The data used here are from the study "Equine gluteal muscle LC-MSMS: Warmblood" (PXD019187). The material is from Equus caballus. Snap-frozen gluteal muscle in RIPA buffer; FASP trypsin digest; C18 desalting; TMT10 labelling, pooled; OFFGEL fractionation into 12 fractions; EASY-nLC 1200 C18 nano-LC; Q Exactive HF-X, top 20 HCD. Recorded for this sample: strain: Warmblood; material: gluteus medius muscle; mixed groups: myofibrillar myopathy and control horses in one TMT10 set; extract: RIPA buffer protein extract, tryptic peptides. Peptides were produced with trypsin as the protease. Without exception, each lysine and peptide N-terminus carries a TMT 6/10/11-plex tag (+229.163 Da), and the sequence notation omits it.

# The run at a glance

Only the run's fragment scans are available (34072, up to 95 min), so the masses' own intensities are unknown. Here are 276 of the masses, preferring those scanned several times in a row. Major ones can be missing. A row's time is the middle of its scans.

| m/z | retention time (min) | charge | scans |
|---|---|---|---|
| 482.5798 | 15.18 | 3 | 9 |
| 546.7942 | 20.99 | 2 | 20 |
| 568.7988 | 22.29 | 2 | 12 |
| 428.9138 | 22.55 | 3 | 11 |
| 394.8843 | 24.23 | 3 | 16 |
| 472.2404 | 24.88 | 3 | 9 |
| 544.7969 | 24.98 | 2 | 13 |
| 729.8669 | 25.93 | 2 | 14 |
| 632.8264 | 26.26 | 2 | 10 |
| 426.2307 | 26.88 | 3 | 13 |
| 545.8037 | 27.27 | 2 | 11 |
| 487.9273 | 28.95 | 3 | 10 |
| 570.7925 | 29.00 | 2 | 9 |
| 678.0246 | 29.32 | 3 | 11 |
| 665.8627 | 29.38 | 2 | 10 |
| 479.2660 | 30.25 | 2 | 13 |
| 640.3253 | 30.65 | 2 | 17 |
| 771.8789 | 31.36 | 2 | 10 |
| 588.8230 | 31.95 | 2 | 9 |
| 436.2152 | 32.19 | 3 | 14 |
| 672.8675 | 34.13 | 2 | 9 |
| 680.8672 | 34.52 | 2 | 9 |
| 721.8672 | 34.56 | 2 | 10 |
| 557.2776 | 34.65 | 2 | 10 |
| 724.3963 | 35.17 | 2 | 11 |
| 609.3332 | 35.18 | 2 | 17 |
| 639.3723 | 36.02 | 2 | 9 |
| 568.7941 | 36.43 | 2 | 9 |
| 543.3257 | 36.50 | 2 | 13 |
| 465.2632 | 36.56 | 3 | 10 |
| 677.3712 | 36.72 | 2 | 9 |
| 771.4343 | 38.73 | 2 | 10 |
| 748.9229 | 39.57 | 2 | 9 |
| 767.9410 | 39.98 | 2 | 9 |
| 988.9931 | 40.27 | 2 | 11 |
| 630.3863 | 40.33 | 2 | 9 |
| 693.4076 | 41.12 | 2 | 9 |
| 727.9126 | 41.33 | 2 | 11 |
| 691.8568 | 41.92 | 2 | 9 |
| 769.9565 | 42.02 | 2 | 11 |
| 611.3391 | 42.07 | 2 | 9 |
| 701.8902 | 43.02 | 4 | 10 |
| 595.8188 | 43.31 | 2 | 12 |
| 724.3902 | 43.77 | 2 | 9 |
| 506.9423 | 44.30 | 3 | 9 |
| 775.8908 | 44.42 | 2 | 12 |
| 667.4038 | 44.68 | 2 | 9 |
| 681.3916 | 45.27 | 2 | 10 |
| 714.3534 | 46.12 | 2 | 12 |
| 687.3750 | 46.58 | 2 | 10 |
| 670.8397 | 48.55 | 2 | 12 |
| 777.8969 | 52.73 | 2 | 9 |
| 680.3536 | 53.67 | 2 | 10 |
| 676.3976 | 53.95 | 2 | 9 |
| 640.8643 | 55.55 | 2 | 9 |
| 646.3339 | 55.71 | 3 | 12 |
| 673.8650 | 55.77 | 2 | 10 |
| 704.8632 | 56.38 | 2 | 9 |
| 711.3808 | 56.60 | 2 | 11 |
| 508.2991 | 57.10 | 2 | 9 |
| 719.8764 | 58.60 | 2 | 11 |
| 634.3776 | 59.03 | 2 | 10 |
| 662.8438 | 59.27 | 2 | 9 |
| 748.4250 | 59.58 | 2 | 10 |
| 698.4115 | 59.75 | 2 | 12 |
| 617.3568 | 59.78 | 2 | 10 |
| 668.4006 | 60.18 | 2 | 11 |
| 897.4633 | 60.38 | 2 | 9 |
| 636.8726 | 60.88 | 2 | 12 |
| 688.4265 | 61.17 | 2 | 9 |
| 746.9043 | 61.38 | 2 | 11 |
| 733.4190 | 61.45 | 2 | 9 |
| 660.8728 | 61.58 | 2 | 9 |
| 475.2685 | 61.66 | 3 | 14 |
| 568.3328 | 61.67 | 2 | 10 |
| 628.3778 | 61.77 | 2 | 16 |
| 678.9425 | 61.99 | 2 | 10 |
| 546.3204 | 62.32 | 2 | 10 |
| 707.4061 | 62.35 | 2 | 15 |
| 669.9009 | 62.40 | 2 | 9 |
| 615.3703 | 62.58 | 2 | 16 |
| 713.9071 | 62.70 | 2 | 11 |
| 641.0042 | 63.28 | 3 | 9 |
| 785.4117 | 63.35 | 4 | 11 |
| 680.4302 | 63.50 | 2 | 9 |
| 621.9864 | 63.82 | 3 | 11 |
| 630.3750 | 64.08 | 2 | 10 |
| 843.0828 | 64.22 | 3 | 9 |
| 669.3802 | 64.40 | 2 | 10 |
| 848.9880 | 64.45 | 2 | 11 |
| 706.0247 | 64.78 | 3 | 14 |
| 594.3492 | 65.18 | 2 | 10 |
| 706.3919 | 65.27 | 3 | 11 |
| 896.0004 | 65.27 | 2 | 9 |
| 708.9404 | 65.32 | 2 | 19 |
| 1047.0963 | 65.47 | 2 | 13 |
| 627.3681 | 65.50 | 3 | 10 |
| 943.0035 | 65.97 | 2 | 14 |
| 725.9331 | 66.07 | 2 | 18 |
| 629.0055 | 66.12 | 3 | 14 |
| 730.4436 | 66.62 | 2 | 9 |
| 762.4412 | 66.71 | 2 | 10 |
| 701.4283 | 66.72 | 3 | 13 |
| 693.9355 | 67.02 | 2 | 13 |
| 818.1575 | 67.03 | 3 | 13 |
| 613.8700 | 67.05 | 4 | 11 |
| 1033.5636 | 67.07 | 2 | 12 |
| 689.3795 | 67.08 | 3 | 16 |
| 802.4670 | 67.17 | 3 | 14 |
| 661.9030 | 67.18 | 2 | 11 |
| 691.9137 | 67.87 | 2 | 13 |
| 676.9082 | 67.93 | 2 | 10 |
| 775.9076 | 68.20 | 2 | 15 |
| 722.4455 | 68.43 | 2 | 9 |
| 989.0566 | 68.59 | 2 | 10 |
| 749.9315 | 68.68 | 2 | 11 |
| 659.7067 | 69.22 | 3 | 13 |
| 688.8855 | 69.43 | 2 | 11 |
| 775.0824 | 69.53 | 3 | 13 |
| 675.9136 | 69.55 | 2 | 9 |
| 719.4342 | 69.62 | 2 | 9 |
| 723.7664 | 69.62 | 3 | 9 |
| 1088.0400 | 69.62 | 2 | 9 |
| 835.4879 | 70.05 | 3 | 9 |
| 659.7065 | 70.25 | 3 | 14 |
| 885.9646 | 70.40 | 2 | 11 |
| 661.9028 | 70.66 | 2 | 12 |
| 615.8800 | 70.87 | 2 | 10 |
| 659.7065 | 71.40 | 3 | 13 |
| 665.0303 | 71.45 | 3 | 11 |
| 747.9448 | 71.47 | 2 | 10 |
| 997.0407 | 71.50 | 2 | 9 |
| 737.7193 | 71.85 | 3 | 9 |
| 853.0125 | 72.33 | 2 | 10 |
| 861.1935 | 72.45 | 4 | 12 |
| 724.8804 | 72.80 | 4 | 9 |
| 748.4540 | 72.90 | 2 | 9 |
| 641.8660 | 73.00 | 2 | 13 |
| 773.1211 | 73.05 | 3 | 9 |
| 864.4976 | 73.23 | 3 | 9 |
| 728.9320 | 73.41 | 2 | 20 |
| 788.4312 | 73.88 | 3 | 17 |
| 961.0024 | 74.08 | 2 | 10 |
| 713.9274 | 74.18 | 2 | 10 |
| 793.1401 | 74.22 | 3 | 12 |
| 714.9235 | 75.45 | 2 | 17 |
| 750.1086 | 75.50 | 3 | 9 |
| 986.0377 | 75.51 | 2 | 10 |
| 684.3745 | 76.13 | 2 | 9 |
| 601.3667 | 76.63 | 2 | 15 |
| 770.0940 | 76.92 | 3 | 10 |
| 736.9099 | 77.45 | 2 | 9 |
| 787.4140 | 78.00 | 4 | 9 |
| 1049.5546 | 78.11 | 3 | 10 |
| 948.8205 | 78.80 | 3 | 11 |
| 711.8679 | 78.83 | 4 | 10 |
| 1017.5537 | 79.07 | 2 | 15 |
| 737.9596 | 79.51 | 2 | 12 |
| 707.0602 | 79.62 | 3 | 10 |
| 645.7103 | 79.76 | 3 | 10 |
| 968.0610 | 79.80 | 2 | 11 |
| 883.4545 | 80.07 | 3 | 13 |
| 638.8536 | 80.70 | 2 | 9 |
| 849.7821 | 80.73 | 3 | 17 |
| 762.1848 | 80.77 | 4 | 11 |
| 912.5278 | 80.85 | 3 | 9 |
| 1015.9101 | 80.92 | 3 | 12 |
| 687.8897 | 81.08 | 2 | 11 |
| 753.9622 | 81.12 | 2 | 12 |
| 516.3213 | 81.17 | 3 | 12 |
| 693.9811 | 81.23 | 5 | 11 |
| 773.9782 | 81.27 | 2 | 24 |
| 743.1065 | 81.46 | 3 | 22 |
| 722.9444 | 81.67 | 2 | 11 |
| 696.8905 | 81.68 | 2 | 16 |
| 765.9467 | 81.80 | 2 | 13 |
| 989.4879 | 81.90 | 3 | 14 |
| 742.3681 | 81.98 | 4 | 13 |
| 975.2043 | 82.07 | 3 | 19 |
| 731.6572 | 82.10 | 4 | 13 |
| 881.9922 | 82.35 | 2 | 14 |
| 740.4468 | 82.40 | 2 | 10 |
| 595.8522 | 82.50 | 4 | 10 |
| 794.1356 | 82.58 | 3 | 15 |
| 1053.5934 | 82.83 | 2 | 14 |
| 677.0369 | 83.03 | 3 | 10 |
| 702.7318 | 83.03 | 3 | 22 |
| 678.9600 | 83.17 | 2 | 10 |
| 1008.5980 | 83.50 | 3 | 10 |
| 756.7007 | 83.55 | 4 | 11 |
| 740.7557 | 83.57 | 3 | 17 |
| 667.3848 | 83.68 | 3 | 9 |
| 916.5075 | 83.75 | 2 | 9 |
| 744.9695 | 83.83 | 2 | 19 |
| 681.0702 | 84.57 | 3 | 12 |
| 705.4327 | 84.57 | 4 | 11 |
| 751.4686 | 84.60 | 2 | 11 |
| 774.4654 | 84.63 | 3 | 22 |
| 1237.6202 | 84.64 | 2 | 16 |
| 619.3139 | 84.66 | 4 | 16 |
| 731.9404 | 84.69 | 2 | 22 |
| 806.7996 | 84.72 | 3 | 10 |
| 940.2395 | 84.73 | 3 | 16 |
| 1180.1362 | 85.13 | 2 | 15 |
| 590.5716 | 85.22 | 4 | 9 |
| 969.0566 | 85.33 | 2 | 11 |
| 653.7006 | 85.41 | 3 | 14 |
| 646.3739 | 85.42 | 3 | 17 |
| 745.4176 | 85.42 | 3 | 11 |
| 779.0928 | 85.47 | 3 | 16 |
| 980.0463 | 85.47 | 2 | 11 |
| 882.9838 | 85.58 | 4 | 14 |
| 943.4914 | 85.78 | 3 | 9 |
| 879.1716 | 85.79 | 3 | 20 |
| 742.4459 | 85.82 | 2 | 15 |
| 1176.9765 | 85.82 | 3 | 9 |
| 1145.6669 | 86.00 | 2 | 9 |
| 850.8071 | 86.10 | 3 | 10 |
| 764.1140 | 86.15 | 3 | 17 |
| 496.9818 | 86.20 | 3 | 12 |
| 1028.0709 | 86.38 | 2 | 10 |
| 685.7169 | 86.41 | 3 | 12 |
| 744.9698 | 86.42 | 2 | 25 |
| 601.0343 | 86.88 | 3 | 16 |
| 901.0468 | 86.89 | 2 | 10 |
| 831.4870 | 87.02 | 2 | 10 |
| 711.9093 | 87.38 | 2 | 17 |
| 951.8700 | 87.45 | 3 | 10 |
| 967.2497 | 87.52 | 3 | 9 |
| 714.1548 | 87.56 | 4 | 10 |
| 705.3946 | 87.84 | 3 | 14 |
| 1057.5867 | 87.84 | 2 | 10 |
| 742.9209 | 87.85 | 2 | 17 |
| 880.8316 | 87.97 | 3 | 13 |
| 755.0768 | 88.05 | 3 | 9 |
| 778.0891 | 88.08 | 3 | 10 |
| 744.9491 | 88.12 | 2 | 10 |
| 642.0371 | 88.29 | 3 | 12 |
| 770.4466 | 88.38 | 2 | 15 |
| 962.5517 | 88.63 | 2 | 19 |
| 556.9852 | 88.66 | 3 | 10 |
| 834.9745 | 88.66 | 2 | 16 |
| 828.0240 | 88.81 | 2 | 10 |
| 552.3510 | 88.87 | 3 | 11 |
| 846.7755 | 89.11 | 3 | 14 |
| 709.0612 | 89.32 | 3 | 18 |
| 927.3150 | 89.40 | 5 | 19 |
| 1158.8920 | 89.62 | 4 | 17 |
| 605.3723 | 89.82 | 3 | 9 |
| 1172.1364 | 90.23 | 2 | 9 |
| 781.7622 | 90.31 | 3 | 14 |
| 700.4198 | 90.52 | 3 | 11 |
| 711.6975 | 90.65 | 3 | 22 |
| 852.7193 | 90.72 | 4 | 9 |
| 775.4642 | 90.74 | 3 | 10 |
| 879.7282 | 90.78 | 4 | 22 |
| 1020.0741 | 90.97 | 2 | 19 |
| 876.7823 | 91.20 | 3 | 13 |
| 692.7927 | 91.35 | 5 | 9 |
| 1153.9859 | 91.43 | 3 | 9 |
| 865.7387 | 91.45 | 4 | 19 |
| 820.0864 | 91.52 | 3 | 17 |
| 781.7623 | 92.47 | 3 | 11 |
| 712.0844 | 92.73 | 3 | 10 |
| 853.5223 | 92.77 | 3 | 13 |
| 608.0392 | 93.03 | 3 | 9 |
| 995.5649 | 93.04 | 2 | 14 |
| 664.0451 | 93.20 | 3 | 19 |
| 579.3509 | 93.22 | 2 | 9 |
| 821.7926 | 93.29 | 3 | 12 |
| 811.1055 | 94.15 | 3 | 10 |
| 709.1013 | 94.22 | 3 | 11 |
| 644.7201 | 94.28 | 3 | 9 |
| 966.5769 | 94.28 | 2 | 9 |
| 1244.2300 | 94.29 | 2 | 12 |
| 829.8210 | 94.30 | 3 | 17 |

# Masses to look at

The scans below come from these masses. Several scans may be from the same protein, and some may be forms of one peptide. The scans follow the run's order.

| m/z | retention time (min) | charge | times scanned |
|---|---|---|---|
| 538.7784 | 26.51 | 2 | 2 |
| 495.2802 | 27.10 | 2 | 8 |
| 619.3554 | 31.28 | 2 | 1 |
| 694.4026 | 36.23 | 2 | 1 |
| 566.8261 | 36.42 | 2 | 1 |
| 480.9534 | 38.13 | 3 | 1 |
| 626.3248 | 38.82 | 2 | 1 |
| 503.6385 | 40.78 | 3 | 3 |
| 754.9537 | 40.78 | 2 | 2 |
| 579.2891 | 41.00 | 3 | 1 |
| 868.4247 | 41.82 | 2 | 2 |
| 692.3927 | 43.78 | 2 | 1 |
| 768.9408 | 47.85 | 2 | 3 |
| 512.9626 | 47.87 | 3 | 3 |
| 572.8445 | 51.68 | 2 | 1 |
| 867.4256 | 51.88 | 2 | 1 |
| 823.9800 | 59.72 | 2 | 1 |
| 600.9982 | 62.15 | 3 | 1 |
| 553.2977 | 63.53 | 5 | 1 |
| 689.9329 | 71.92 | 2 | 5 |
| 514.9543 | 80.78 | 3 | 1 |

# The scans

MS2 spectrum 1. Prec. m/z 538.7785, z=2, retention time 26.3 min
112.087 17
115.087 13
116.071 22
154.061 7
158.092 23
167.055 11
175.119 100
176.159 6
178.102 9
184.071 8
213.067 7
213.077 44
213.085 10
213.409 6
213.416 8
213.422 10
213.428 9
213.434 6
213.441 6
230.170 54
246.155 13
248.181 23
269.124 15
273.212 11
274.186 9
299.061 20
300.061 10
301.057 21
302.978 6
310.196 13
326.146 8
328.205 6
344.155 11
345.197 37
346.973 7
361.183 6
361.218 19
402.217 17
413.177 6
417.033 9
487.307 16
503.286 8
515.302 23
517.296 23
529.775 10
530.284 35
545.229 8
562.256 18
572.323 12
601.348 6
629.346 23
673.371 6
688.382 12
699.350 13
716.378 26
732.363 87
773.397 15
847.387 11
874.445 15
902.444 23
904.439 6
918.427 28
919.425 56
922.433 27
First choice: DGIGGSGER
Certainty: very high, 99%
Source protein: a variant or close relative of Immunoglobulin-like and fibronectin type III domain-containing protein 1 (A0A3Q2HDI2)
Matched peaks:
mz,ion
112.087,immonium R-NH3
158.092,y(1)-NH3
175.119,y(1)
230.170,cleaved tag
344.155,y(3)-NH3
345.197,b(1)
361.183,y(3)
402.217,b(2)
487.307,a(3)
515.302,b(3)
529.775,parent-H2O++
545.229,y(6)-NH3
562.256,y(6)
572.323,b(4)
601.348,a(5)
629.346,b(5)
688.382,a(6)
716.378,b(6)
732.363,y(8)
773.397,b(7)
874.445,a(8)
902.444,b(8)

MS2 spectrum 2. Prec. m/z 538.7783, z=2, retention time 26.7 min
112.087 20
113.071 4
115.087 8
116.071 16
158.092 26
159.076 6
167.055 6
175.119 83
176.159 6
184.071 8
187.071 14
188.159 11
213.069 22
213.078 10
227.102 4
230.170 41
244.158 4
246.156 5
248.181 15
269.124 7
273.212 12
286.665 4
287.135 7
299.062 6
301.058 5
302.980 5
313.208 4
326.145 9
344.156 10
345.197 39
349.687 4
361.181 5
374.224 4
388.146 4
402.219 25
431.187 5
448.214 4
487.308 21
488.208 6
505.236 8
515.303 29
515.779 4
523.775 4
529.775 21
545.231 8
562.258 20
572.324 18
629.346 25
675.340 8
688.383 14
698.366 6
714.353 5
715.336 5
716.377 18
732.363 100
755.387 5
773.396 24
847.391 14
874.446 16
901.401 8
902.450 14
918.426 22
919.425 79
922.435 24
The same precursor as scan 1 and at about the same time. Shared peaks include that scan's b(4), b(5), b(6), b(7), y(1), y(3), y(6) and y(8).
First choice: DGIGGSGER
Certainty: very high, 99%
Source protein: a variant or close relative of Immunoglobulin-like and fibronectin type III domain-containing protein 1 (A0A3Q2HDI2)
Matched peaks:
mz,ion
112.087,immonium R-NH3
158.092,y(1)-NH3
159.076,GE-CO internal
175.119,y(1)
187.071,GE internal
230.170,cleaved tag
287.135,y(2)-NH3
344.156,y(3)-NH3
345.197,b(1)
361.181,y(3)
374.224,a(2)
402.219,b(2)
431.187,y(4)-NH3
448.214,y(4)
487.308,a(3)
488.208,y(5)-NH3
505.236,y(5)
515.303,b(3)
529.775,parent-H2O++
545.231,y(6)-NH3
562.258,y(6)
572.324,b(4)
629.346,b(5)
675.340,y(7)
688.383,a(6)
698.366,b(6)-H2O
714.353,y(8)-H2O
715.336,y(8)-NH3
716.377,b(6)
732.363,y(8)
755.387,b(7)-H2O
773.396,b(7)

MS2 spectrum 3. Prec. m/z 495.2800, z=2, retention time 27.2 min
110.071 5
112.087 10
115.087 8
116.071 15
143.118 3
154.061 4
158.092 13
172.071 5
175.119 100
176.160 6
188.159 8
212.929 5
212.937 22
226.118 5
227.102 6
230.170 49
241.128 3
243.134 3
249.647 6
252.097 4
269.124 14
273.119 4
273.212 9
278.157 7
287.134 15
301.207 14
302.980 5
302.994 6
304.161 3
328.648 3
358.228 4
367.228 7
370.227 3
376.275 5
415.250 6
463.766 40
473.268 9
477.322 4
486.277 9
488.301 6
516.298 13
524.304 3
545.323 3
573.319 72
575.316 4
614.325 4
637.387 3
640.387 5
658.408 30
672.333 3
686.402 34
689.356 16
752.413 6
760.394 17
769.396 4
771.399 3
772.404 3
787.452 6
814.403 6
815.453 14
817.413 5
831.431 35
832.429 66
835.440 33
First choice: AGGTGLER
Certainty: very high, 99%
Source protein: Filamin C (FLNC, A0A3Q2HZB0)
Matched peaks:
mz,ion
112.087,immonium R-NH3
158.092,y(1)-NH3
175.119,y(1)
230.170,cleaved tag
273.119,GGTG internal
273.212,a(1)
287.134,y(2)-NH3
301.207,b(1)
304.161,y(2)
358.228,b(2)
415.250,b(3)
486.277,parent-H2O++
488.301,a(4)
516.298,b(4)
545.323,a(5)
573.319,b(5)
575.316,y(5)
614.325,y(6)-H2O
658.408,a(6)
672.333,y(7)-NH3
686.402,b(6)
689.356,y(7)
787.452,a(7)
815.453,b(7)

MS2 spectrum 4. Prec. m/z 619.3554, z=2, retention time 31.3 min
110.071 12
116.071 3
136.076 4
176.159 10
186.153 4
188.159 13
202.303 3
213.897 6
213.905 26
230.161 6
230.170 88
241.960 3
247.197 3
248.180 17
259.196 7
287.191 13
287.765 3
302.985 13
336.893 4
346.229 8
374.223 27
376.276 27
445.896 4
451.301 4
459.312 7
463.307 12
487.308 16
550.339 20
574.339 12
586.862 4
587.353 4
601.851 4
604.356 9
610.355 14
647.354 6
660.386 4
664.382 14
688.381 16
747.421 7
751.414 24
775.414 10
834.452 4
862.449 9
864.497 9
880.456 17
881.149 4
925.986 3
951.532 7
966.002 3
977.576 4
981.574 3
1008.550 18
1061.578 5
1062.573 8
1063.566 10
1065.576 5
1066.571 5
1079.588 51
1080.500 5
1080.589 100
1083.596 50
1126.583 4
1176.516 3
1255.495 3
First choice: GSLSNSSK
Certainty: very high, 99%
Source protein: Immunoglobulin-like and fibronectin type III domain-containing protein 1 (A0A3Q2HDI2)
Matched peaks:
mz,ion
230.170,cleaved tag
259.196,a(1)
287.191,b(1)
346.229,a(2)
374.223,b(2)
376.276,y(1)
459.312,a(3)
463.307,y(2)
487.308,b(3)
550.339,y(3)
574.339,b(4)
610.355,parent-H2O++
647.354,y(4)-NH3
660.386,a(5)
664.382,y(4)
688.381,b(5)
747.421,a(6)
751.414,y(5)
775.414,b(6)
834.452,a(7)
862.449,b(7)
864.497,y(6)
951.532,y(7)

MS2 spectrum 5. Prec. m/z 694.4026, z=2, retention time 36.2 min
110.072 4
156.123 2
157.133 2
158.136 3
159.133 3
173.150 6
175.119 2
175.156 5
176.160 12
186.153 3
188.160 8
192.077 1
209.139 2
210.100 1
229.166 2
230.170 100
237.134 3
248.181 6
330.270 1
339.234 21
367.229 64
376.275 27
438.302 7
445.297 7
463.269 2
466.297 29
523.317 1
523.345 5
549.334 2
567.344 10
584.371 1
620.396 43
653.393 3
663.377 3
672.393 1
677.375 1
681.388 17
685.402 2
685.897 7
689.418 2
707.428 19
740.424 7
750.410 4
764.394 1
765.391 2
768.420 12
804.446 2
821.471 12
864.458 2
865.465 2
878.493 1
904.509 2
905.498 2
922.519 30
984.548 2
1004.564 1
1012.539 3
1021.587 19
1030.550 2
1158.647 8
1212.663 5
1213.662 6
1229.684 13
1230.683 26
First choice: HVTNSPFK
Certainty: very high, 99%
Source protein: Filamin C (FLNC, A0A3Q2HZB0)
Matched peaks:
mz,ion
110.072,immonium H
230.170,cleaved tag
339.234,a(1)
367.229,b(1)
376.275,y(1)
438.302,a(2)
466.297,b(2)
523.345,y(2)
549.334,b(3)-H2O
567.344,b(3)
620.396,y(3)
653.393,a(4)
663.377,b(4)-H2O
681.388,b(4)
685.402,parent-H2O++
685.897,parent-NH3++
689.418,y(4)-H2O
707.428,y(4)
740.424,a(5)
750.410,b(5)-H2O
768.420,b(5)
804.446,y(5)-NH3
821.471,y(5)
865.465,b(6)
904.509,y(6)-H2O
905.498,y(6)-NH3
922.519,y(6)
984.548,a(7)
1004.564,y(7)-NH3
1012.539,b(7)
1021.587,y(7)

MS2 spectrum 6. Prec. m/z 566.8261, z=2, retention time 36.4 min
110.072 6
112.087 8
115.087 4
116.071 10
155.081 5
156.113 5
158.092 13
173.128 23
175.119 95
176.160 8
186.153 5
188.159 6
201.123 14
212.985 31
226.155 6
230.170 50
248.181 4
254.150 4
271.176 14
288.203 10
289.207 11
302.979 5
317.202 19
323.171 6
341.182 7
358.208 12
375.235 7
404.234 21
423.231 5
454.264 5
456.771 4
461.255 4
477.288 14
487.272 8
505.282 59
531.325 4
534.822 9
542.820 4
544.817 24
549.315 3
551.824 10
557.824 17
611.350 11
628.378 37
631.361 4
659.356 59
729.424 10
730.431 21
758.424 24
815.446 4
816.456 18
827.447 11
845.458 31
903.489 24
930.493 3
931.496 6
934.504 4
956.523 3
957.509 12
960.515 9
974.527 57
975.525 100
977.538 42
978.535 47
First choice: SSTPGVSIR
Certainty: very high, 99%
Source protein: a variant or close relative of Immunoglobulin-like and fibronectin type III domain-containing protein 1 (A0A3Q2HDI2)
Matched peaks:
mz,ion
112.087,immonium R-NH3
155.081,PG internal
158.092,y(1)-NH3
173.128,SI-CO internal
175.119,y(1)
201.123,SI internal
230.170,cleaved tag
254.150,PGV internal
271.176,y(2)-NH3
288.203,y(2)
289.207,a(1)
317.202,b(1)
341.182,PGVS internal
358.208,y(3)-NH3
375.235,y(3)
404.234,b(2)
454.264,PGVSI internal
477.288,a(3)
487.272,b(3)-H2O
505.282,b(3)
531.325,y(5)
557.824,parent-H2O++
611.350,y(6)-NH3
628.378,y(6)
631.361,a(5)
659.356,b(5)
729.424,y(7)
730.431,a(6)
758.424,b(6)
816.456,y(8)
827.447,b(7)-H2O
845.458,b(7)

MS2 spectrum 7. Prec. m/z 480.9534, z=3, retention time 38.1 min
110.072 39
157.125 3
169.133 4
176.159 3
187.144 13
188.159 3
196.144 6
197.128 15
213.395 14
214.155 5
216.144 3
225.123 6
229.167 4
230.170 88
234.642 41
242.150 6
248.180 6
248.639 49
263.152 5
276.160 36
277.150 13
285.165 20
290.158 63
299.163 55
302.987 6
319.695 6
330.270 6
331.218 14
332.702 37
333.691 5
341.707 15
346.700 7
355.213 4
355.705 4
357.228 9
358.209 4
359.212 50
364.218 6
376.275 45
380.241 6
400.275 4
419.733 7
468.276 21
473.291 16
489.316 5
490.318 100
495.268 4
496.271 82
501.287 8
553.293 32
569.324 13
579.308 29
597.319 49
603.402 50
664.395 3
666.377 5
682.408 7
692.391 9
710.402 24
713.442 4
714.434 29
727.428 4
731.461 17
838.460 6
First choice: EHTLQINK
Certainty: very high, 99%
Source protein: Immunoglobulin-like and fibronectin type III domain-containing protein 1 (A0A3Q2HDI2)
Matched peaks:
mz,ion
110.072,immonium H
214.155,LQ-CO internal
230.170,cleaved tag
242.150,LQ internal
248.639,b(2)++
290.158,b(3)-H2O++
299.163,b(3)++
331.218,a(1)
346.700,b(4)-H2O++
355.705,b(4)++
359.212,b(1)
376.275,y(1)
419.733,b(5)++
468.276,a(2)
490.318,y(2)
496.271,b(2)
569.324,a(3)
579.308,b(3)-H2O
597.319,b(3)
603.402,y(3)
682.408,a(4)
692.391,b(4)-H2O
710.402,b(4)
714.434,y(4)-NH3
731.461,y(4)
838.460,b(5)

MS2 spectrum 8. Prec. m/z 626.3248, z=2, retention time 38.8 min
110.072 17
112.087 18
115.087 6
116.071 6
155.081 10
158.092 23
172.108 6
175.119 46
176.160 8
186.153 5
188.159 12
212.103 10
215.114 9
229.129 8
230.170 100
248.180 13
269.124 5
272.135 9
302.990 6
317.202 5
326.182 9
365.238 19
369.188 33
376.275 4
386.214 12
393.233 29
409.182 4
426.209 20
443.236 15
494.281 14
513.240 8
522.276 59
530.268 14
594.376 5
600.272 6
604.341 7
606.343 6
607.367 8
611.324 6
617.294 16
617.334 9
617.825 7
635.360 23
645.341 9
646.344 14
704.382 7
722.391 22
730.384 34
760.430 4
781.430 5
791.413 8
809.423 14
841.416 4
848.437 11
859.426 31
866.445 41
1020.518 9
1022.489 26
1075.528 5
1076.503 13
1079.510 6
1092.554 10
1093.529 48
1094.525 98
First choice: YEISSGPGGR
Certainty: very high, 99%
Source protein: Immunoglobulin-like and fibronectin type III domain-containing protein 1 (A0A3Q2HDI2)
Matched peaks:
mz,ion
112.087,immonium R-NH3
155.081,GP internal
158.092,y(1)-NH3
175.119,y(1)
212.103,GPG internal
215.114,y(2)-NH3
230.170,cleaved tag
269.124,GPGG internal
272.135,y(3)-NH3
365.238,a(1)
369.188,y(4)-NH3
386.214,y(4)
393.233,b(1)
426.209,y(5)-NH3
443.236,y(5)
494.281,a(2)
513.240,y(6)-NH3
522.276,b(2)
530.268,y(6)
600.272,y(7)-NH3
607.367,a(3)
617.294,y(7)
635.360,b(3)
704.382,b(4)-H2O
722.391,b(4)
730.384,y(8)
781.430,a(5)
791.413,b(5)-H2O
809.423,b(5)
841.416,y(9)-H2O
848.437,b(6)-H2O
859.426,y(9)
866.445,b(6)
1020.518,b(8)

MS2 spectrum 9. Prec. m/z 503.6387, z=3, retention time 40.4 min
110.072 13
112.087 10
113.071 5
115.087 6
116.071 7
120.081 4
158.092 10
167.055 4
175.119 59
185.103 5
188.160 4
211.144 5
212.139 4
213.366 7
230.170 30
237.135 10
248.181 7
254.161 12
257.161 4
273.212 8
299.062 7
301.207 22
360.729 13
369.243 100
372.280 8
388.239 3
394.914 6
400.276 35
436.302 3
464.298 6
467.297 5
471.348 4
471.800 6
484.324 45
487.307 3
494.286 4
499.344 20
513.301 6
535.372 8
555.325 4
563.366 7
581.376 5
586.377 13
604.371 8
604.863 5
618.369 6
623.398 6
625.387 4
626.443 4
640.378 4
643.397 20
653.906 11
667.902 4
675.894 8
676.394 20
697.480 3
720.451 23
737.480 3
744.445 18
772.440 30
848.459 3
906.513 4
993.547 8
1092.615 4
First choice: AVVSGEPRPLVR
Certainty: very high, 99%
Source protein: Immunoglobulin-like and fibronectin type III domain-containing protein 1 (A0A3Q2HDI2)
Matched peaks:
mz,ion
112.087,immonium R-NH3
158.092,y(1)-NH3
175.119,y(1)
211.144,PL internal
230.170,cleaved tag
254.161,PR internal
257.161,y(2)-NH3
273.212,a(1)
301.207,b(1)
360.729,y(6)-NH3++
369.243,y(6)++
372.280,a(2)
400.276,b(2)
464.298,PRPL internal
467.297,y(4)-NH3
471.348,a(3)
484.324,y(4)
499.344,b(3)
513.301,b(8)++
555.325,y(10)++
563.366,PRPLV internal
586.377,b(4)
604.863,y(11)++
618.369,b(10)++
623.398,y(5)-NH3
625.387,b(5)-H2O
643.397,b(5)
667.902,b(11)++
720.451,y(6)-NH3
737.480,y(6)
744.445,a(6)
772.440,b(6)
906.513,y(8)-NH3
993.547,y(9)-NH3
1092.615,y(10)-NH3

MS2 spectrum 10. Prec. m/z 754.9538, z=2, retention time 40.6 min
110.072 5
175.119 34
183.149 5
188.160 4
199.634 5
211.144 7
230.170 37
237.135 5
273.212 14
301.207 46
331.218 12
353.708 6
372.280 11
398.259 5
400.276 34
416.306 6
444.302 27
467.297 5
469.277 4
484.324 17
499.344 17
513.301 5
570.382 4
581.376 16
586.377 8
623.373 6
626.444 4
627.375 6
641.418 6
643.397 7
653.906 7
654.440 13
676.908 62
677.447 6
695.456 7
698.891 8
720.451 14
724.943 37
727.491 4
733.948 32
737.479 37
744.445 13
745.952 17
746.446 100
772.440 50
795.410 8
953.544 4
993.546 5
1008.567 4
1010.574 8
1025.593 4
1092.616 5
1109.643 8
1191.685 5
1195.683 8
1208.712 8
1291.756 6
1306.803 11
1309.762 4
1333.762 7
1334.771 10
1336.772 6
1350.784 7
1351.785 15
The same neutral mass as scan 9, in a different charge state and at about the same time. The peaks in common include scan 9's b(3), b(4), b(5), b(6), b(8)++, y(1), y(4) and y(6).
First choice: AVVSGEPRPLVR
Certainty: very high, 99%
Source protein: Immunoglobulin-like and fibronectin type III domain-containing protein 1 (A0A3Q2HDI2)
Matched peaks:
mz,ion
175.119,y(1)
183.149,PL-CO internal
211.144,PL internal
230.170,cleaved tag
273.212,a(1)
301.207,b(1)
372.280,a(2)
400.276,b(2)
467.297,y(4)-NH3
484.324,y(4)
499.344,b(3)
513.301,b(8)++
586.377,b(4)
643.397,b(5)
720.451,y(6)-NH3
737.479,y(6)
744.445,a(6)
745.952,parent-H2O++
746.446,parent-NH3++
772.440,b(6)
993.546,y(9)-NH3
1008.567,b(8)-NH3
1010.574,y(9)
1025.593,b(8)
1092.616,y(10)-NH3
1109.643,y(10)
1191.685,y(11)-NH3
1208.712,y(11)

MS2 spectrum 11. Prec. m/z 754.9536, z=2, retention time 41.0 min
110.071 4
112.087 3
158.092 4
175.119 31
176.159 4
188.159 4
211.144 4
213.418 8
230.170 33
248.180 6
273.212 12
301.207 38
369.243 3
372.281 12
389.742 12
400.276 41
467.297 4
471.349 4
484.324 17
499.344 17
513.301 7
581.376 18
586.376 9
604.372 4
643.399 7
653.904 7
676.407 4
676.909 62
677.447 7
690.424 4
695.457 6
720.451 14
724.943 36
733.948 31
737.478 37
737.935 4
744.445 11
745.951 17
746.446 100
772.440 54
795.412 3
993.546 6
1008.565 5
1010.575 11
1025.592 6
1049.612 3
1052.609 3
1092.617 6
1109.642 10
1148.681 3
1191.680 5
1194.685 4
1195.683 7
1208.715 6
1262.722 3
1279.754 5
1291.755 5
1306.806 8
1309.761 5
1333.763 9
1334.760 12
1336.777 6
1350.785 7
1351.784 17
The same precursor as scan 10 and at about the same time. Shared peaks include that scan's b(8), b(8)++, y(1), y(4), y(6), y(9), y(10) and y(11).
First choice: AVVSGEPRPLVR
Certainty: very high, 99%
Source protein: Immunoglobulin-like and fibronectin type III domain-containing protein 1 (A0A3Q2HDI2)
Matched peaks:
mz,ion
112.087,immonium R-NH3
158.092,y(1)-NH3
175.119,y(1)
211.144,PL internal
230.170,cleaved tag
273.212,a(1)
301.207,b(1)
369.243,y(6)++
372.281,a(2)
400.276,b(2)
467.297,y(4)-NH3
471.349,a(3)
484.324,y(4)
499.344,b(3)
513.301,b(8)++
586.376,b(4)
643.399,b(5)
720.451,y(6)-NH3
737.478,y(6)
744.445,a(6)
745.951,parent-H2O++
746.446,parent-NH3++
772.440,b(6)
993.546,y(9)-NH3
1008.565,b(8)-NH3
1010.575,y(9)
1025.592,b(8)
1092.617,y(10)-NH3
1109.642,y(10)
1191.680,y(11)-NH3
1208.715,y(11)

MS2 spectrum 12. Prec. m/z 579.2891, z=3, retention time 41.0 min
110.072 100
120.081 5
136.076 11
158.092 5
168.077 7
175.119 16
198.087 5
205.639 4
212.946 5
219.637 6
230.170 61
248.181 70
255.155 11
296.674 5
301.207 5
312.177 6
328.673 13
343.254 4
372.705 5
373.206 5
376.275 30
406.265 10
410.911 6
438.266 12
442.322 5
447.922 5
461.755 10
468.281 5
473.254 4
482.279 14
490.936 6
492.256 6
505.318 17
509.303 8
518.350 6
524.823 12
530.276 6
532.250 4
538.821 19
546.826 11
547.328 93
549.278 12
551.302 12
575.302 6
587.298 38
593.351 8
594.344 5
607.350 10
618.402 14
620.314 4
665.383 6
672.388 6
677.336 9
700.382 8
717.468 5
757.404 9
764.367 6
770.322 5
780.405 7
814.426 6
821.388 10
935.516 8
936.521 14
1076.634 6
First choice: DGAGGLGGTGSGAGPGYR
Certainty: very high, 99%
Source protein: a variant or close relative of Immunoglobulin-like and fibronectin type III domain-containing protein 1 (A0A3Q2HDI2)
Matched peaks:
mz,ion
136.076,immonium Y
158.092,y(1)-NH3
175.119,y(1)
230.170,cleaved tag
473.254,b(3)
492.256,y(4)
530.276,b(4)
532.250,y(5)-NH3
549.278,y(5)
587.298,b(5)
620.314,y(6)
672.388,a(6)
677.336,y(7)
700.382,b(6)
757.404,b(7)
764.367,y(8)
814.426,b(8)
821.388,y(9)

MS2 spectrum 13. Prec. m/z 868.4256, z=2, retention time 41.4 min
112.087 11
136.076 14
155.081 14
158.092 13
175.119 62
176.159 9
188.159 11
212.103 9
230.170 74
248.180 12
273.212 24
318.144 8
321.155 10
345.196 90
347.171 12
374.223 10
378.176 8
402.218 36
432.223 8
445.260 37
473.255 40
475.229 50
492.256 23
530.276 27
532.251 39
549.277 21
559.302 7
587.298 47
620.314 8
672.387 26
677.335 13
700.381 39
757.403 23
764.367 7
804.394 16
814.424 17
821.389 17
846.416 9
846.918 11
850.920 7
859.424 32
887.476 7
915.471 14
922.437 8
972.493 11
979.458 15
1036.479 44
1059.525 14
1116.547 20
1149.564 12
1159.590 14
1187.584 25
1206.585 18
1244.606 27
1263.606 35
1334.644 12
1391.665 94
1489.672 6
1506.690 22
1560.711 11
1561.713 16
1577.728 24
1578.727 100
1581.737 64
Same neutral mass as scan 12, at another charge and at about the same time. The peaks in common include scan 12's b(8), y(1), y(4), y(5), y(6), y(7), y(8) and y(9).
First choice: DGAGGLGGTGSGAGPGYR
Certainty: very high, 99%
Source protein: a variant or close relative of Immunoglobulin-like and fibronectin type III domain-containing protein 1 (A0A3Q2HDI2)
Matched peaks:
mz,ion
112.087,immonium R-NH3
136.076,immonium Y
155.081,GP internal
158.092,y(1)-NH3
175.119,y(1)
212.103,GPG internal
230.170,cleaved tag
318.144,PGY internal
321.155,y(2)-NH3
345.196,b(1)
374.223,a(2)
378.176,y(3)-NH3
402.218,b(2)
445.260,a(3)
473.255,b(3)
475.229,y(4)-NH3
492.256,y(4)
530.276,b(4)
532.251,y(5)-NH3
549.277,y(5)
559.302,a(5)
587.298,b(5)
620.314,y(6)
672.387,a(6)
677.335,y(7)
700.381,b(6)
757.403,b(7)
764.367,y(8)
814.424,b(8)
821.389,y(9)
859.424,parent-H2O++
887.476,a(9)
915.471,b(9)
922.437,y(10)
972.493,b(10)
979.458,y(11)
1036.479,y(12)
1059.525,b(11)
1116.547,b(12)
1149.564,y(13)
1159.590,a(13)
1187.584,b(13)
1206.585,y(14)
1244.606,b(14)
1263.606,y(15)
1334.644,y(16)
1391.665,y(17)

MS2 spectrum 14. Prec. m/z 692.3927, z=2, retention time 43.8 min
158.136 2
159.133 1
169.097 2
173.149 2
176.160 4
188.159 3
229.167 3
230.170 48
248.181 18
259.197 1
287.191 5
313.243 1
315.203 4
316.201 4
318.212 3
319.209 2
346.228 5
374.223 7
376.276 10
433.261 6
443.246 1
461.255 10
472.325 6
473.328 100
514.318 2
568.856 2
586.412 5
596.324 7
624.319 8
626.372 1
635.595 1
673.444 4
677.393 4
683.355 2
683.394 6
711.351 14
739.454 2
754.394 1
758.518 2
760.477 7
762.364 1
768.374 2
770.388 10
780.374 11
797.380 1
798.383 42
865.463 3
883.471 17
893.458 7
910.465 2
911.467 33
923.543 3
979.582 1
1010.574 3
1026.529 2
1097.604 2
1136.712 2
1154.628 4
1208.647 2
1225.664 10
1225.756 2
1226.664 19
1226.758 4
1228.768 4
First choice: GSSYSSIPK
Certainty: very high, 99%
Source protein: Filamin C (FLNC, A0A3Q2HZB0)
Matched peaks:
mz,ion
230.170,cleaved tag
259.197,a(1)
287.191,b(1)
346.228,a(2)
374.223,b(2)
376.276,y(1)
433.261,a(3)
443.246,b(3)-H2O
461.255,b(3)
473.328,y(2)
586.412,y(3)
596.324,a(4)
624.319,b(4)
673.444,y(4)
683.355,a(5)
683.394,parent-H2O++
711.351,b(5)
760.477,y(5)
770.388,a(6)
780.374,b(6)-H2O
798.383,b(6)
883.471,a(7)
893.458,b(7)-H2O
911.467,b(7)
923.543,y(6)
1010.574,y(7)
1097.604,y(8)

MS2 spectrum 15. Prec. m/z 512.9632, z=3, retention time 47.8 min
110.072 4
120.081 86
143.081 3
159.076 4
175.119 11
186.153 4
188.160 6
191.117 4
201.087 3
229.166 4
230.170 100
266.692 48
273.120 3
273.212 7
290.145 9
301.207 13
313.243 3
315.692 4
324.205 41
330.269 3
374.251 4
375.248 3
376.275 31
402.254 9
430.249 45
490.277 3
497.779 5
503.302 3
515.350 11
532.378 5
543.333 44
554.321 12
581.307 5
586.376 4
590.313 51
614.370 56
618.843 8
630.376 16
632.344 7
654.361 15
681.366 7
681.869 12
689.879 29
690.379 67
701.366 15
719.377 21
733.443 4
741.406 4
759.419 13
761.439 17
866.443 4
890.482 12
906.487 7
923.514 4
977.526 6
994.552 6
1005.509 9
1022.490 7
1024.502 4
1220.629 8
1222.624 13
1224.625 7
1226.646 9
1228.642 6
First choice: AEIAFEDRK
Certainty: very high, 99%
Source protein: Filamin C (FLNC, A0A3Q2HZB0)
Matched peaks:
mz,ion
120.081,immonium F
230.170,cleaved tag
266.692,y(2)++
273.212,a(1)
301.207,b(1)
315.692,y(3)-NH3++
324.205,y(3)++
376.275,y(1)
402.254,a(2)
430.249,b(2)
497.779,y(6)++
515.350,y(2)-NH3
532.378,y(2)
543.333,b(3)
554.321,y(7)++
581.307,b(8)++
586.376,a(4)
614.370,b(4)
618.843,y(8)++
630.376,y(3)-NH3
733.443,a(5)
759.419,y(4)-NH3
761.439,b(5)
890.482,b(6)
906.487,y(5)-NH3
923.514,y(5)
977.526,y(6)-NH3
994.552,y(6)
1005.509,b(7)

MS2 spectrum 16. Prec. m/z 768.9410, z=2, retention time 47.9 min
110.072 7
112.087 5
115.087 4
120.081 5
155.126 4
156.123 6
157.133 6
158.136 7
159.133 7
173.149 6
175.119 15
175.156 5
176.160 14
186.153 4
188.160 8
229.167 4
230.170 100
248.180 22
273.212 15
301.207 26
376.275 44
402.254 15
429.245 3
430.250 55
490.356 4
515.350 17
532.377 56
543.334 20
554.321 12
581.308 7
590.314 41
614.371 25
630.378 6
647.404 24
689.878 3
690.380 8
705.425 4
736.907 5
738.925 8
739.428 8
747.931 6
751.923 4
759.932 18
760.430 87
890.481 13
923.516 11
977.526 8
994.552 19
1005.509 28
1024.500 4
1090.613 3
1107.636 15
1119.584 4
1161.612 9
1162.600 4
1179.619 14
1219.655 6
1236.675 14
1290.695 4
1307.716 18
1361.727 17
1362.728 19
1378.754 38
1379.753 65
The same neutral mass as scan 15, at another charge and at about the same time. The peaks in common include scan 15's b(6), b(7), b(8)++, y(1), y(2), y(5), y(6) and y(7)++.
First choice: AEIAFEDRK
Certainty: very high, 99%
Source protein: Filamin C (FLNC, A0A3Q2HZB0)
Matched peaks:
mz,ion
112.087,immonium R-NH3
120.081,immonium F
230.170,cleaved tag
273.212,a(1)
301.207,b(1)
376.275,y(1)
402.254,a(2)
430.250,b(2)
515.350,y(2)-NH3
532.377,y(2)
543.334,b(3)
554.321,y(7)++
581.308,b(8)++
614.371,b(4)
630.378,y(3)-NH3
647.404,y(3)
759.932,parent-H2O++
760.430,parent-NH3++
890.481,b(6)
923.516,y(5)
977.526,y(6)-NH3
994.552,y(6)
1005.509,b(7)
1090.613,y(7)-NH3
1107.636,y(7)
1161.612,b(8)
1219.655,y(8)-NH3
1236.675,y(8)

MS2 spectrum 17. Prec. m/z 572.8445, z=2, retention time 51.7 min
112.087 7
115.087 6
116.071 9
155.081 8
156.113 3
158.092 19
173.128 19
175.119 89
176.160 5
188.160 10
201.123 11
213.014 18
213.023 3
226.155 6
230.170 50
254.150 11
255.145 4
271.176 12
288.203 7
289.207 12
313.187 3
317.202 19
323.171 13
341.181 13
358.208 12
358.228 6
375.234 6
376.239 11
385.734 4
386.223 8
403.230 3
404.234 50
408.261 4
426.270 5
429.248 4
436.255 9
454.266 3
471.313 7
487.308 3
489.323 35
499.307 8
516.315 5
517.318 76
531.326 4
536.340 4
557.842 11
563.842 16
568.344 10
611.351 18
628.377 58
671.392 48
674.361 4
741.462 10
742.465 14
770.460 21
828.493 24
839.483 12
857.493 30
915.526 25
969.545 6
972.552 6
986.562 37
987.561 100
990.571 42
First choice: SSIPGVSIR
Certainty: very high, 99%
Source protein: Immunoglobulin-like and fibronectin type III domain-containing protein 1 (A0A3Q2HDI2)
Matched peaks:
mz,ion
112.087,immonium R-NH3
155.081,PG internal
158.092,y(1)-NH3
173.128,SI-CO internal
175.119,y(1)
201.123,SI internal
230.170,cleaved tag
254.150,PGV internal
271.176,y(2)-NH3
288.203,y(2)
289.207,a(1)
317.202,b(1)
341.181,PGVS internal
358.208,y(3)-NH3
375.234,y(3)
376.239,a(2)
386.223,b(2)-H2O
404.234,b(2)
454.266,PGVSI internal
489.323,a(3)
499.307,b(3)-H2O
517.318,b(3)
531.326,y(5)
563.842,parent-H2O++
611.351,y(6)-NH3
628.377,y(6)
671.392,b(5)
741.462,y(7)
742.465,a(6)
770.460,b(6)
828.493,y(8)
839.483,b(7)-H2O
857.493,b(7)

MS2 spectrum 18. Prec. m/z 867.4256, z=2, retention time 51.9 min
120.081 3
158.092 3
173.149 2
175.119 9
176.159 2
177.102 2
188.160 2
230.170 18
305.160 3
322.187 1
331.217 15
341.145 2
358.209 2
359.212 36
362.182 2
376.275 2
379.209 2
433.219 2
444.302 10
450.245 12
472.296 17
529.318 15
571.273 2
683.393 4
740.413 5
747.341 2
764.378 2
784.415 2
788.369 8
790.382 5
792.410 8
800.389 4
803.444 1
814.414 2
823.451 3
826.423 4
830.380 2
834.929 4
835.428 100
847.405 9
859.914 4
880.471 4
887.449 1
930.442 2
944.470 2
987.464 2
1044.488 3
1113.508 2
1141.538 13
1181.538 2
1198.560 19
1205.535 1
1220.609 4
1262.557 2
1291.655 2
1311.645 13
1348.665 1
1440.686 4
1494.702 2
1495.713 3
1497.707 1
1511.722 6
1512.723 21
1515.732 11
First choice: ELGPGGM(ox)GPGGEAGFR
Certainty: very high, 99%
Source protein: a variant or close relative of Immunoglobulin-like and fibronectin type III domain-containing protein 1 (A0A3Q2HDI2)
Matched peaks:
mz,ion
120.081,immonium F
158.092,y(1)-NH3
175.119,y(1)
230.170,cleaved tag
305.160,y(2)-NH3
322.187,y(2)
331.217,a(1)
341.145,PGGE internal
359.212,b(1)
362.182,y(3)-NH3
379.209,y(3)
433.219,y(4)-NH3
444.302,a(2)
450.245,y(4)
472.296,b(2)
529.318,b(3)
683.393,b(5)
740.413,b(6)
790.382,y(8)
823.451,b(7)-CH4SO
830.380,y(9)-NH3
835.428,parent-CH4SO++
847.405,y(9)
880.471,b(8)-CH4SO
887.449,b(7)
930.442,y(10)-CH4SO
944.470,b(8)
987.464,y(11)-CH4SO
1044.488,y(12)-CH4SO
1141.538,y(13)-CH4SO
1198.560,y(14)-CH4SO
1205.535,y(13)
1220.609,b(12)-CH4SO
1262.557,y(14)
1291.655,b(13)-CH4SO
1311.645,y(15)-CH4SO
1348.665,b(14)-CH4SO

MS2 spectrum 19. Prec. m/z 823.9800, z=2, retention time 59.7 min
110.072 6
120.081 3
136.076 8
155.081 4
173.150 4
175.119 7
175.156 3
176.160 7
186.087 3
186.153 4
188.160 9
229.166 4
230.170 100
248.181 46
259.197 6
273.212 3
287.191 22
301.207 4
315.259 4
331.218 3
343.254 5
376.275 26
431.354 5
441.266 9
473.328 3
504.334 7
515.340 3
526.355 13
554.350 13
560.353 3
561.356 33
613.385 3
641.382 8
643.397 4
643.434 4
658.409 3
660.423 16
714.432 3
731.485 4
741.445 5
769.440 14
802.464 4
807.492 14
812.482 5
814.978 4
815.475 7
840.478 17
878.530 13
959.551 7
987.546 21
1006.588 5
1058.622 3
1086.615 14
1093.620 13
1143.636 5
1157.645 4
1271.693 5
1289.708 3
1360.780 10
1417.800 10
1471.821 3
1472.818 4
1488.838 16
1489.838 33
First choice: GPGLSQAFVGQK
Certainty: very high, 99%
Source protein: Filamin C (FLNC, A0A3Q2HZB0)
Matched peaks:
mz,ion
120.081,immonium F
155.081,PG internal
186.087,GQ internal
230.170,cleaved tag
259.197,a(1)
287.191,b(1)
376.275,y(1)
441.266,b(3)
504.334,y(2)
526.355,a(4)
554.350,b(4)
561.356,y(3)
613.385,a(5)
641.382,b(5)
643.397,y(4)-NH3
660.423,y(4)
741.445,a(6)
769.440,b(6)
807.492,y(5)
812.482,a(7)
814.978,parent-H2O++
815.475,parent-NH3++
840.478,b(7)
878.530,y(6)
959.551,a(8)
987.546,b(8)
1006.588,y(7)
1058.622,a(9)
1086.615,b(9)
1093.620,y(8)
1143.636,b(10)
1271.693,b(11)
1360.780,y(11)

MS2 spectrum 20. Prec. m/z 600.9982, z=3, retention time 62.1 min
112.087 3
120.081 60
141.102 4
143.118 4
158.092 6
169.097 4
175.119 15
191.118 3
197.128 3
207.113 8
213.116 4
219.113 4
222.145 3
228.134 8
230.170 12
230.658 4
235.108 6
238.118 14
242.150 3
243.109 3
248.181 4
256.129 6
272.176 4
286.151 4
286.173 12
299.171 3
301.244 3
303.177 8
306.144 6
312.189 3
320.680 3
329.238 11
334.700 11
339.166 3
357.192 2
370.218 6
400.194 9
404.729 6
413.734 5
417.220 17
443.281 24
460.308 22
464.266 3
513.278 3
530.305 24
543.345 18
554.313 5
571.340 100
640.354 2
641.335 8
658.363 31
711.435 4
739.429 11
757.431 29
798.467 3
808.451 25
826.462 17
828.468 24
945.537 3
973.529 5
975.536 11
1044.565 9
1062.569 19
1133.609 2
First choice: VNQPASFAVQLNGAR
Certainty: very high, 99%
Source protein: Filamin C (FLNC, A0A3Q2HZB0)
Matched peaks:
mz,ion
112.087,immonium R-NH3
120.081,immonium F
141.102,PA-CO internal
158.092,y(1)-NH3
169.097,PA internal
175.119,y(1)
191.118,FA-CO internal
207.113,SF-CO internal
219.113,FA internal
228.134,VQ internal
230.170,cleaved tag
235.108,SF internal
238.118,PAS-H2O internal
242.150,QL internal
243.109,NQ internal
256.129,PAS internal
286.151,y(3)-NH3
299.171,AVQ internal
301.244,a(1)
303.177,y(3)
306.144,ASF internal
329.238,b(1)
400.194,y(4)-NH3
417.220,y(4)
443.281,b(2)
513.278,y(5)-NH3
530.305,y(5)
543.345,a(3)
554.313,b(3)-NH3
571.340,b(3)
641.335,y(6)-NH3
658.363,y(6)
711.435,a(5)
739.429,b(5)
757.431,y(7)
798.467,a(6)
808.451,b(6)-H2O
826.462,b(6)
828.468,y(8)
945.537,a(7)
973.529,b(7)
975.536,y(9)
1044.565,b(8)
1062.569,y(10)
1133.609,y(11)

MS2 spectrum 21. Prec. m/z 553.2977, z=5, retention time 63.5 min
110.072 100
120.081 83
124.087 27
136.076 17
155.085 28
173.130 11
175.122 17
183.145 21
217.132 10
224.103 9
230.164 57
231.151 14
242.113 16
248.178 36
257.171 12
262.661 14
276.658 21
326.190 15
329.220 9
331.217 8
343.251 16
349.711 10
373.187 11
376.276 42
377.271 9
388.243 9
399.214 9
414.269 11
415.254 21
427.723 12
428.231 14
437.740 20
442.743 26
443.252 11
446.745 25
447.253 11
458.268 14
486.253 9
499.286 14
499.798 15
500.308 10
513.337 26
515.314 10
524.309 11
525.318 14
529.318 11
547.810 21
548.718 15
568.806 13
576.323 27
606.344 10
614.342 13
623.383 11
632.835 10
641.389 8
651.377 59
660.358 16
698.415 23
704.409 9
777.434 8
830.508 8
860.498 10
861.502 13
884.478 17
First choice: GQHVPGSPFQFTVGPLGEGGAHK
Certainty: very high, 99%
Source protein: Filamin C (FLNC, A0A3Q2HZB0)
Matched peaks:
mz,ion
110.072,immonium H
120.081,immonium F
224.103,PGS-H2O internal
242.113,PGS internal
257.171,y(2)++
276.658,b(3)++
326.190,b(4)++
349.711,y(5)++
373.187,PFQ internal
376.276,y(1)
415.254,b(2)
437.740,b(7)-H2O++
442.743,y(7)++
446.745,b(7)++
499.286,y(8)++
513.337,y(2)
524.309,a(3)
547.810,y(9)++
568.806,b(9)++
576.323,y(10)++
623.383,y(4)-H2O
632.835,b(10)++
641.389,y(4)
651.377,b(4)
698.415,y(5)
884.478,y(7)

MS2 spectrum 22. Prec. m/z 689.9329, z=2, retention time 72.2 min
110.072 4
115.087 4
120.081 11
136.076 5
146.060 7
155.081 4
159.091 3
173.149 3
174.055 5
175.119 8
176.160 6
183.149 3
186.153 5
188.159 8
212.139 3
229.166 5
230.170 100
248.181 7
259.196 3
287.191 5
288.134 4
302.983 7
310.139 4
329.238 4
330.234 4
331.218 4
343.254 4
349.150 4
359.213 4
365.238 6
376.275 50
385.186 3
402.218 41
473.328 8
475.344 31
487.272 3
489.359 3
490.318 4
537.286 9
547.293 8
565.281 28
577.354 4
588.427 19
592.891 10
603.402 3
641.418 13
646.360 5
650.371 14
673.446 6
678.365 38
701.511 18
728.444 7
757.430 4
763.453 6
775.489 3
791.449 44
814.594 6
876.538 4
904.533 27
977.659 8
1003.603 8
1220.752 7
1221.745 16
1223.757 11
First choice: GDYILIVK
Certainty: very high, 99%
Source protein: Filamin C (FLNC, A0A3Q2HZB0)
Matched peaks:
mz,ion
136.076,immonium Y
230.170,cleaved tag
259.196,a(1)
287.191,b(1)
376.275,y(1)
402.218,b(2)
475.344,y(2)
537.286,a(3)
565.281,b(3)
588.427,y(3)
650.371,a(4)
678.365,b(4)
701.511,y(4)
763.453,a(5)
791.449,b(5)
814.594,y(5)
876.538,a(6)
904.533,b(6)
977.659,y(6)
1003.603,b(7)

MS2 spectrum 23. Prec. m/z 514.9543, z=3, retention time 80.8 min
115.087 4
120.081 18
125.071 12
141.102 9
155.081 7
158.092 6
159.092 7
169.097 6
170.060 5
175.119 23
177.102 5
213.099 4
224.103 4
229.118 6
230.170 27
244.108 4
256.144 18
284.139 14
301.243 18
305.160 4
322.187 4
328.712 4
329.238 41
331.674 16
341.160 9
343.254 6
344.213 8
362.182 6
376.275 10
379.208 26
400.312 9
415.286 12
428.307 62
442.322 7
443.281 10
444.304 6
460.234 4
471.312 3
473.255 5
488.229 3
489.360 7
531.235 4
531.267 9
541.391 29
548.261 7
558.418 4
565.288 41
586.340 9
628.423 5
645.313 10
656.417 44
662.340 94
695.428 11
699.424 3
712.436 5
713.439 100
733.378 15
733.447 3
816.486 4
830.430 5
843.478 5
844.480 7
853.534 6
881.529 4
First choice: unidentified

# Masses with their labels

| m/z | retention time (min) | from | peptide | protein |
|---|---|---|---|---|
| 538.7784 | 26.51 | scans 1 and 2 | DGIGGSGER | a variant or close relative of Immunoglobulin-like and fibronectin type III domain-containing protein 1 (A0A3Q2HDI2) |
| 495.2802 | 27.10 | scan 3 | AGGTGLER | FLNC |
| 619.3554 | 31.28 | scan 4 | GSLSNSSK | Immunoglobulin-like and fibronectin type III domain-containing protein 1 (A0A3Q2HDI2) |
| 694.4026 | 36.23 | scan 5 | HVTNSPFK | FLNC |
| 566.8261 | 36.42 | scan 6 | SSTPGVSIR | a variant or close relative of Immunoglobulin-like and fibronectin type III domain-containing protein 1 (A0A3Q2HDI2) |
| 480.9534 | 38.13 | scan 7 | EHTLQINK | Immunoglobulin-like and fibronectin type III domain-containing protein 1 (A0A3Q2HDI2) |
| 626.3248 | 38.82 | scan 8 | YEISSGPGGR | Immunoglobulin-like and fibronectin type III domain-containing protein 1 (A0A3Q2HDI2) |
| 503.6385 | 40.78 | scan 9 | AVVSGEPRPLVR | Immunoglobulin-like and fibronectin type III domain-containing protein 1 (A0A3Q2HDI2) |
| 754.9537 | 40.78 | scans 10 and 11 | AVVSGEPRPLVR | Immunoglobulin-like and fibronectin type III domain-containing protein 1 (A0A3Q2HDI2) |
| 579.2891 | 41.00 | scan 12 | DGAGGLGGTGSGAGPGYR | a variant or close relative of Immunoglobulin-like and fibronectin type III domain-containing protein 1 (A0A3Q2HDI2) |
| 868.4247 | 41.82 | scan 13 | DGAGGLGGTGSGAGPGYR | a variant or close relative of Immunoglobulin-like and fibronectin type III domain-containing protein 1 (A0A3Q2HDI2) |
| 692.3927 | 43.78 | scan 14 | GSSYSSIPK | FLNC |
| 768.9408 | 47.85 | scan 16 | AEIAFEDRK | FLNC |
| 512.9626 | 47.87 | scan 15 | AEIAFEDRK | FLNC |
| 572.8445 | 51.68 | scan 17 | SSIPGVSIR | Immunoglobulin-like and fibronectin type III domain-containing protein 1 (A0A3Q2HDI2) |
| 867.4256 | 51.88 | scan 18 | ELGPGGM(ox)GPGGEAGFR | a variant or close relative of Immunoglobulin-like and fibronectin type III domain-containing protein 1 (A0A3Q2HDI2) |
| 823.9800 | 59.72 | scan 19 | GPGLSQAFVGQK | FLNC |
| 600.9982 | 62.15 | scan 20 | VNQPASFAVQLNGAR | FLNC |
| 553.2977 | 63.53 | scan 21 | GQHVPGSPFQFTVGPLGEGGAHK | FLNC |
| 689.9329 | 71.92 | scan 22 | GDYILIVK | FLNC |
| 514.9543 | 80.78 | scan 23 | no label | - |

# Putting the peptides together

- Scans 1, 2, 4, 6, 7, 8, 9, 10, 11, 12, 13, 17 and 18: 9 peptides of Immunoglobulin-like and fibronectin type III domain-containing protein 1 (A0A3Q2HDI2) or of its close relatives.
- Scans 3, 5, 14, 15, 16, 19, 20, 21 and 22: 8 peptides of Filamin C (FLNC, A0A3Q2HZB0). These scans cover residues 2188-2195, 2459-2481, 2484-2491, 2522-2530, 2588-2602, 2787-2795, 2807-2818 and 2867-2874 of its 2890 residues.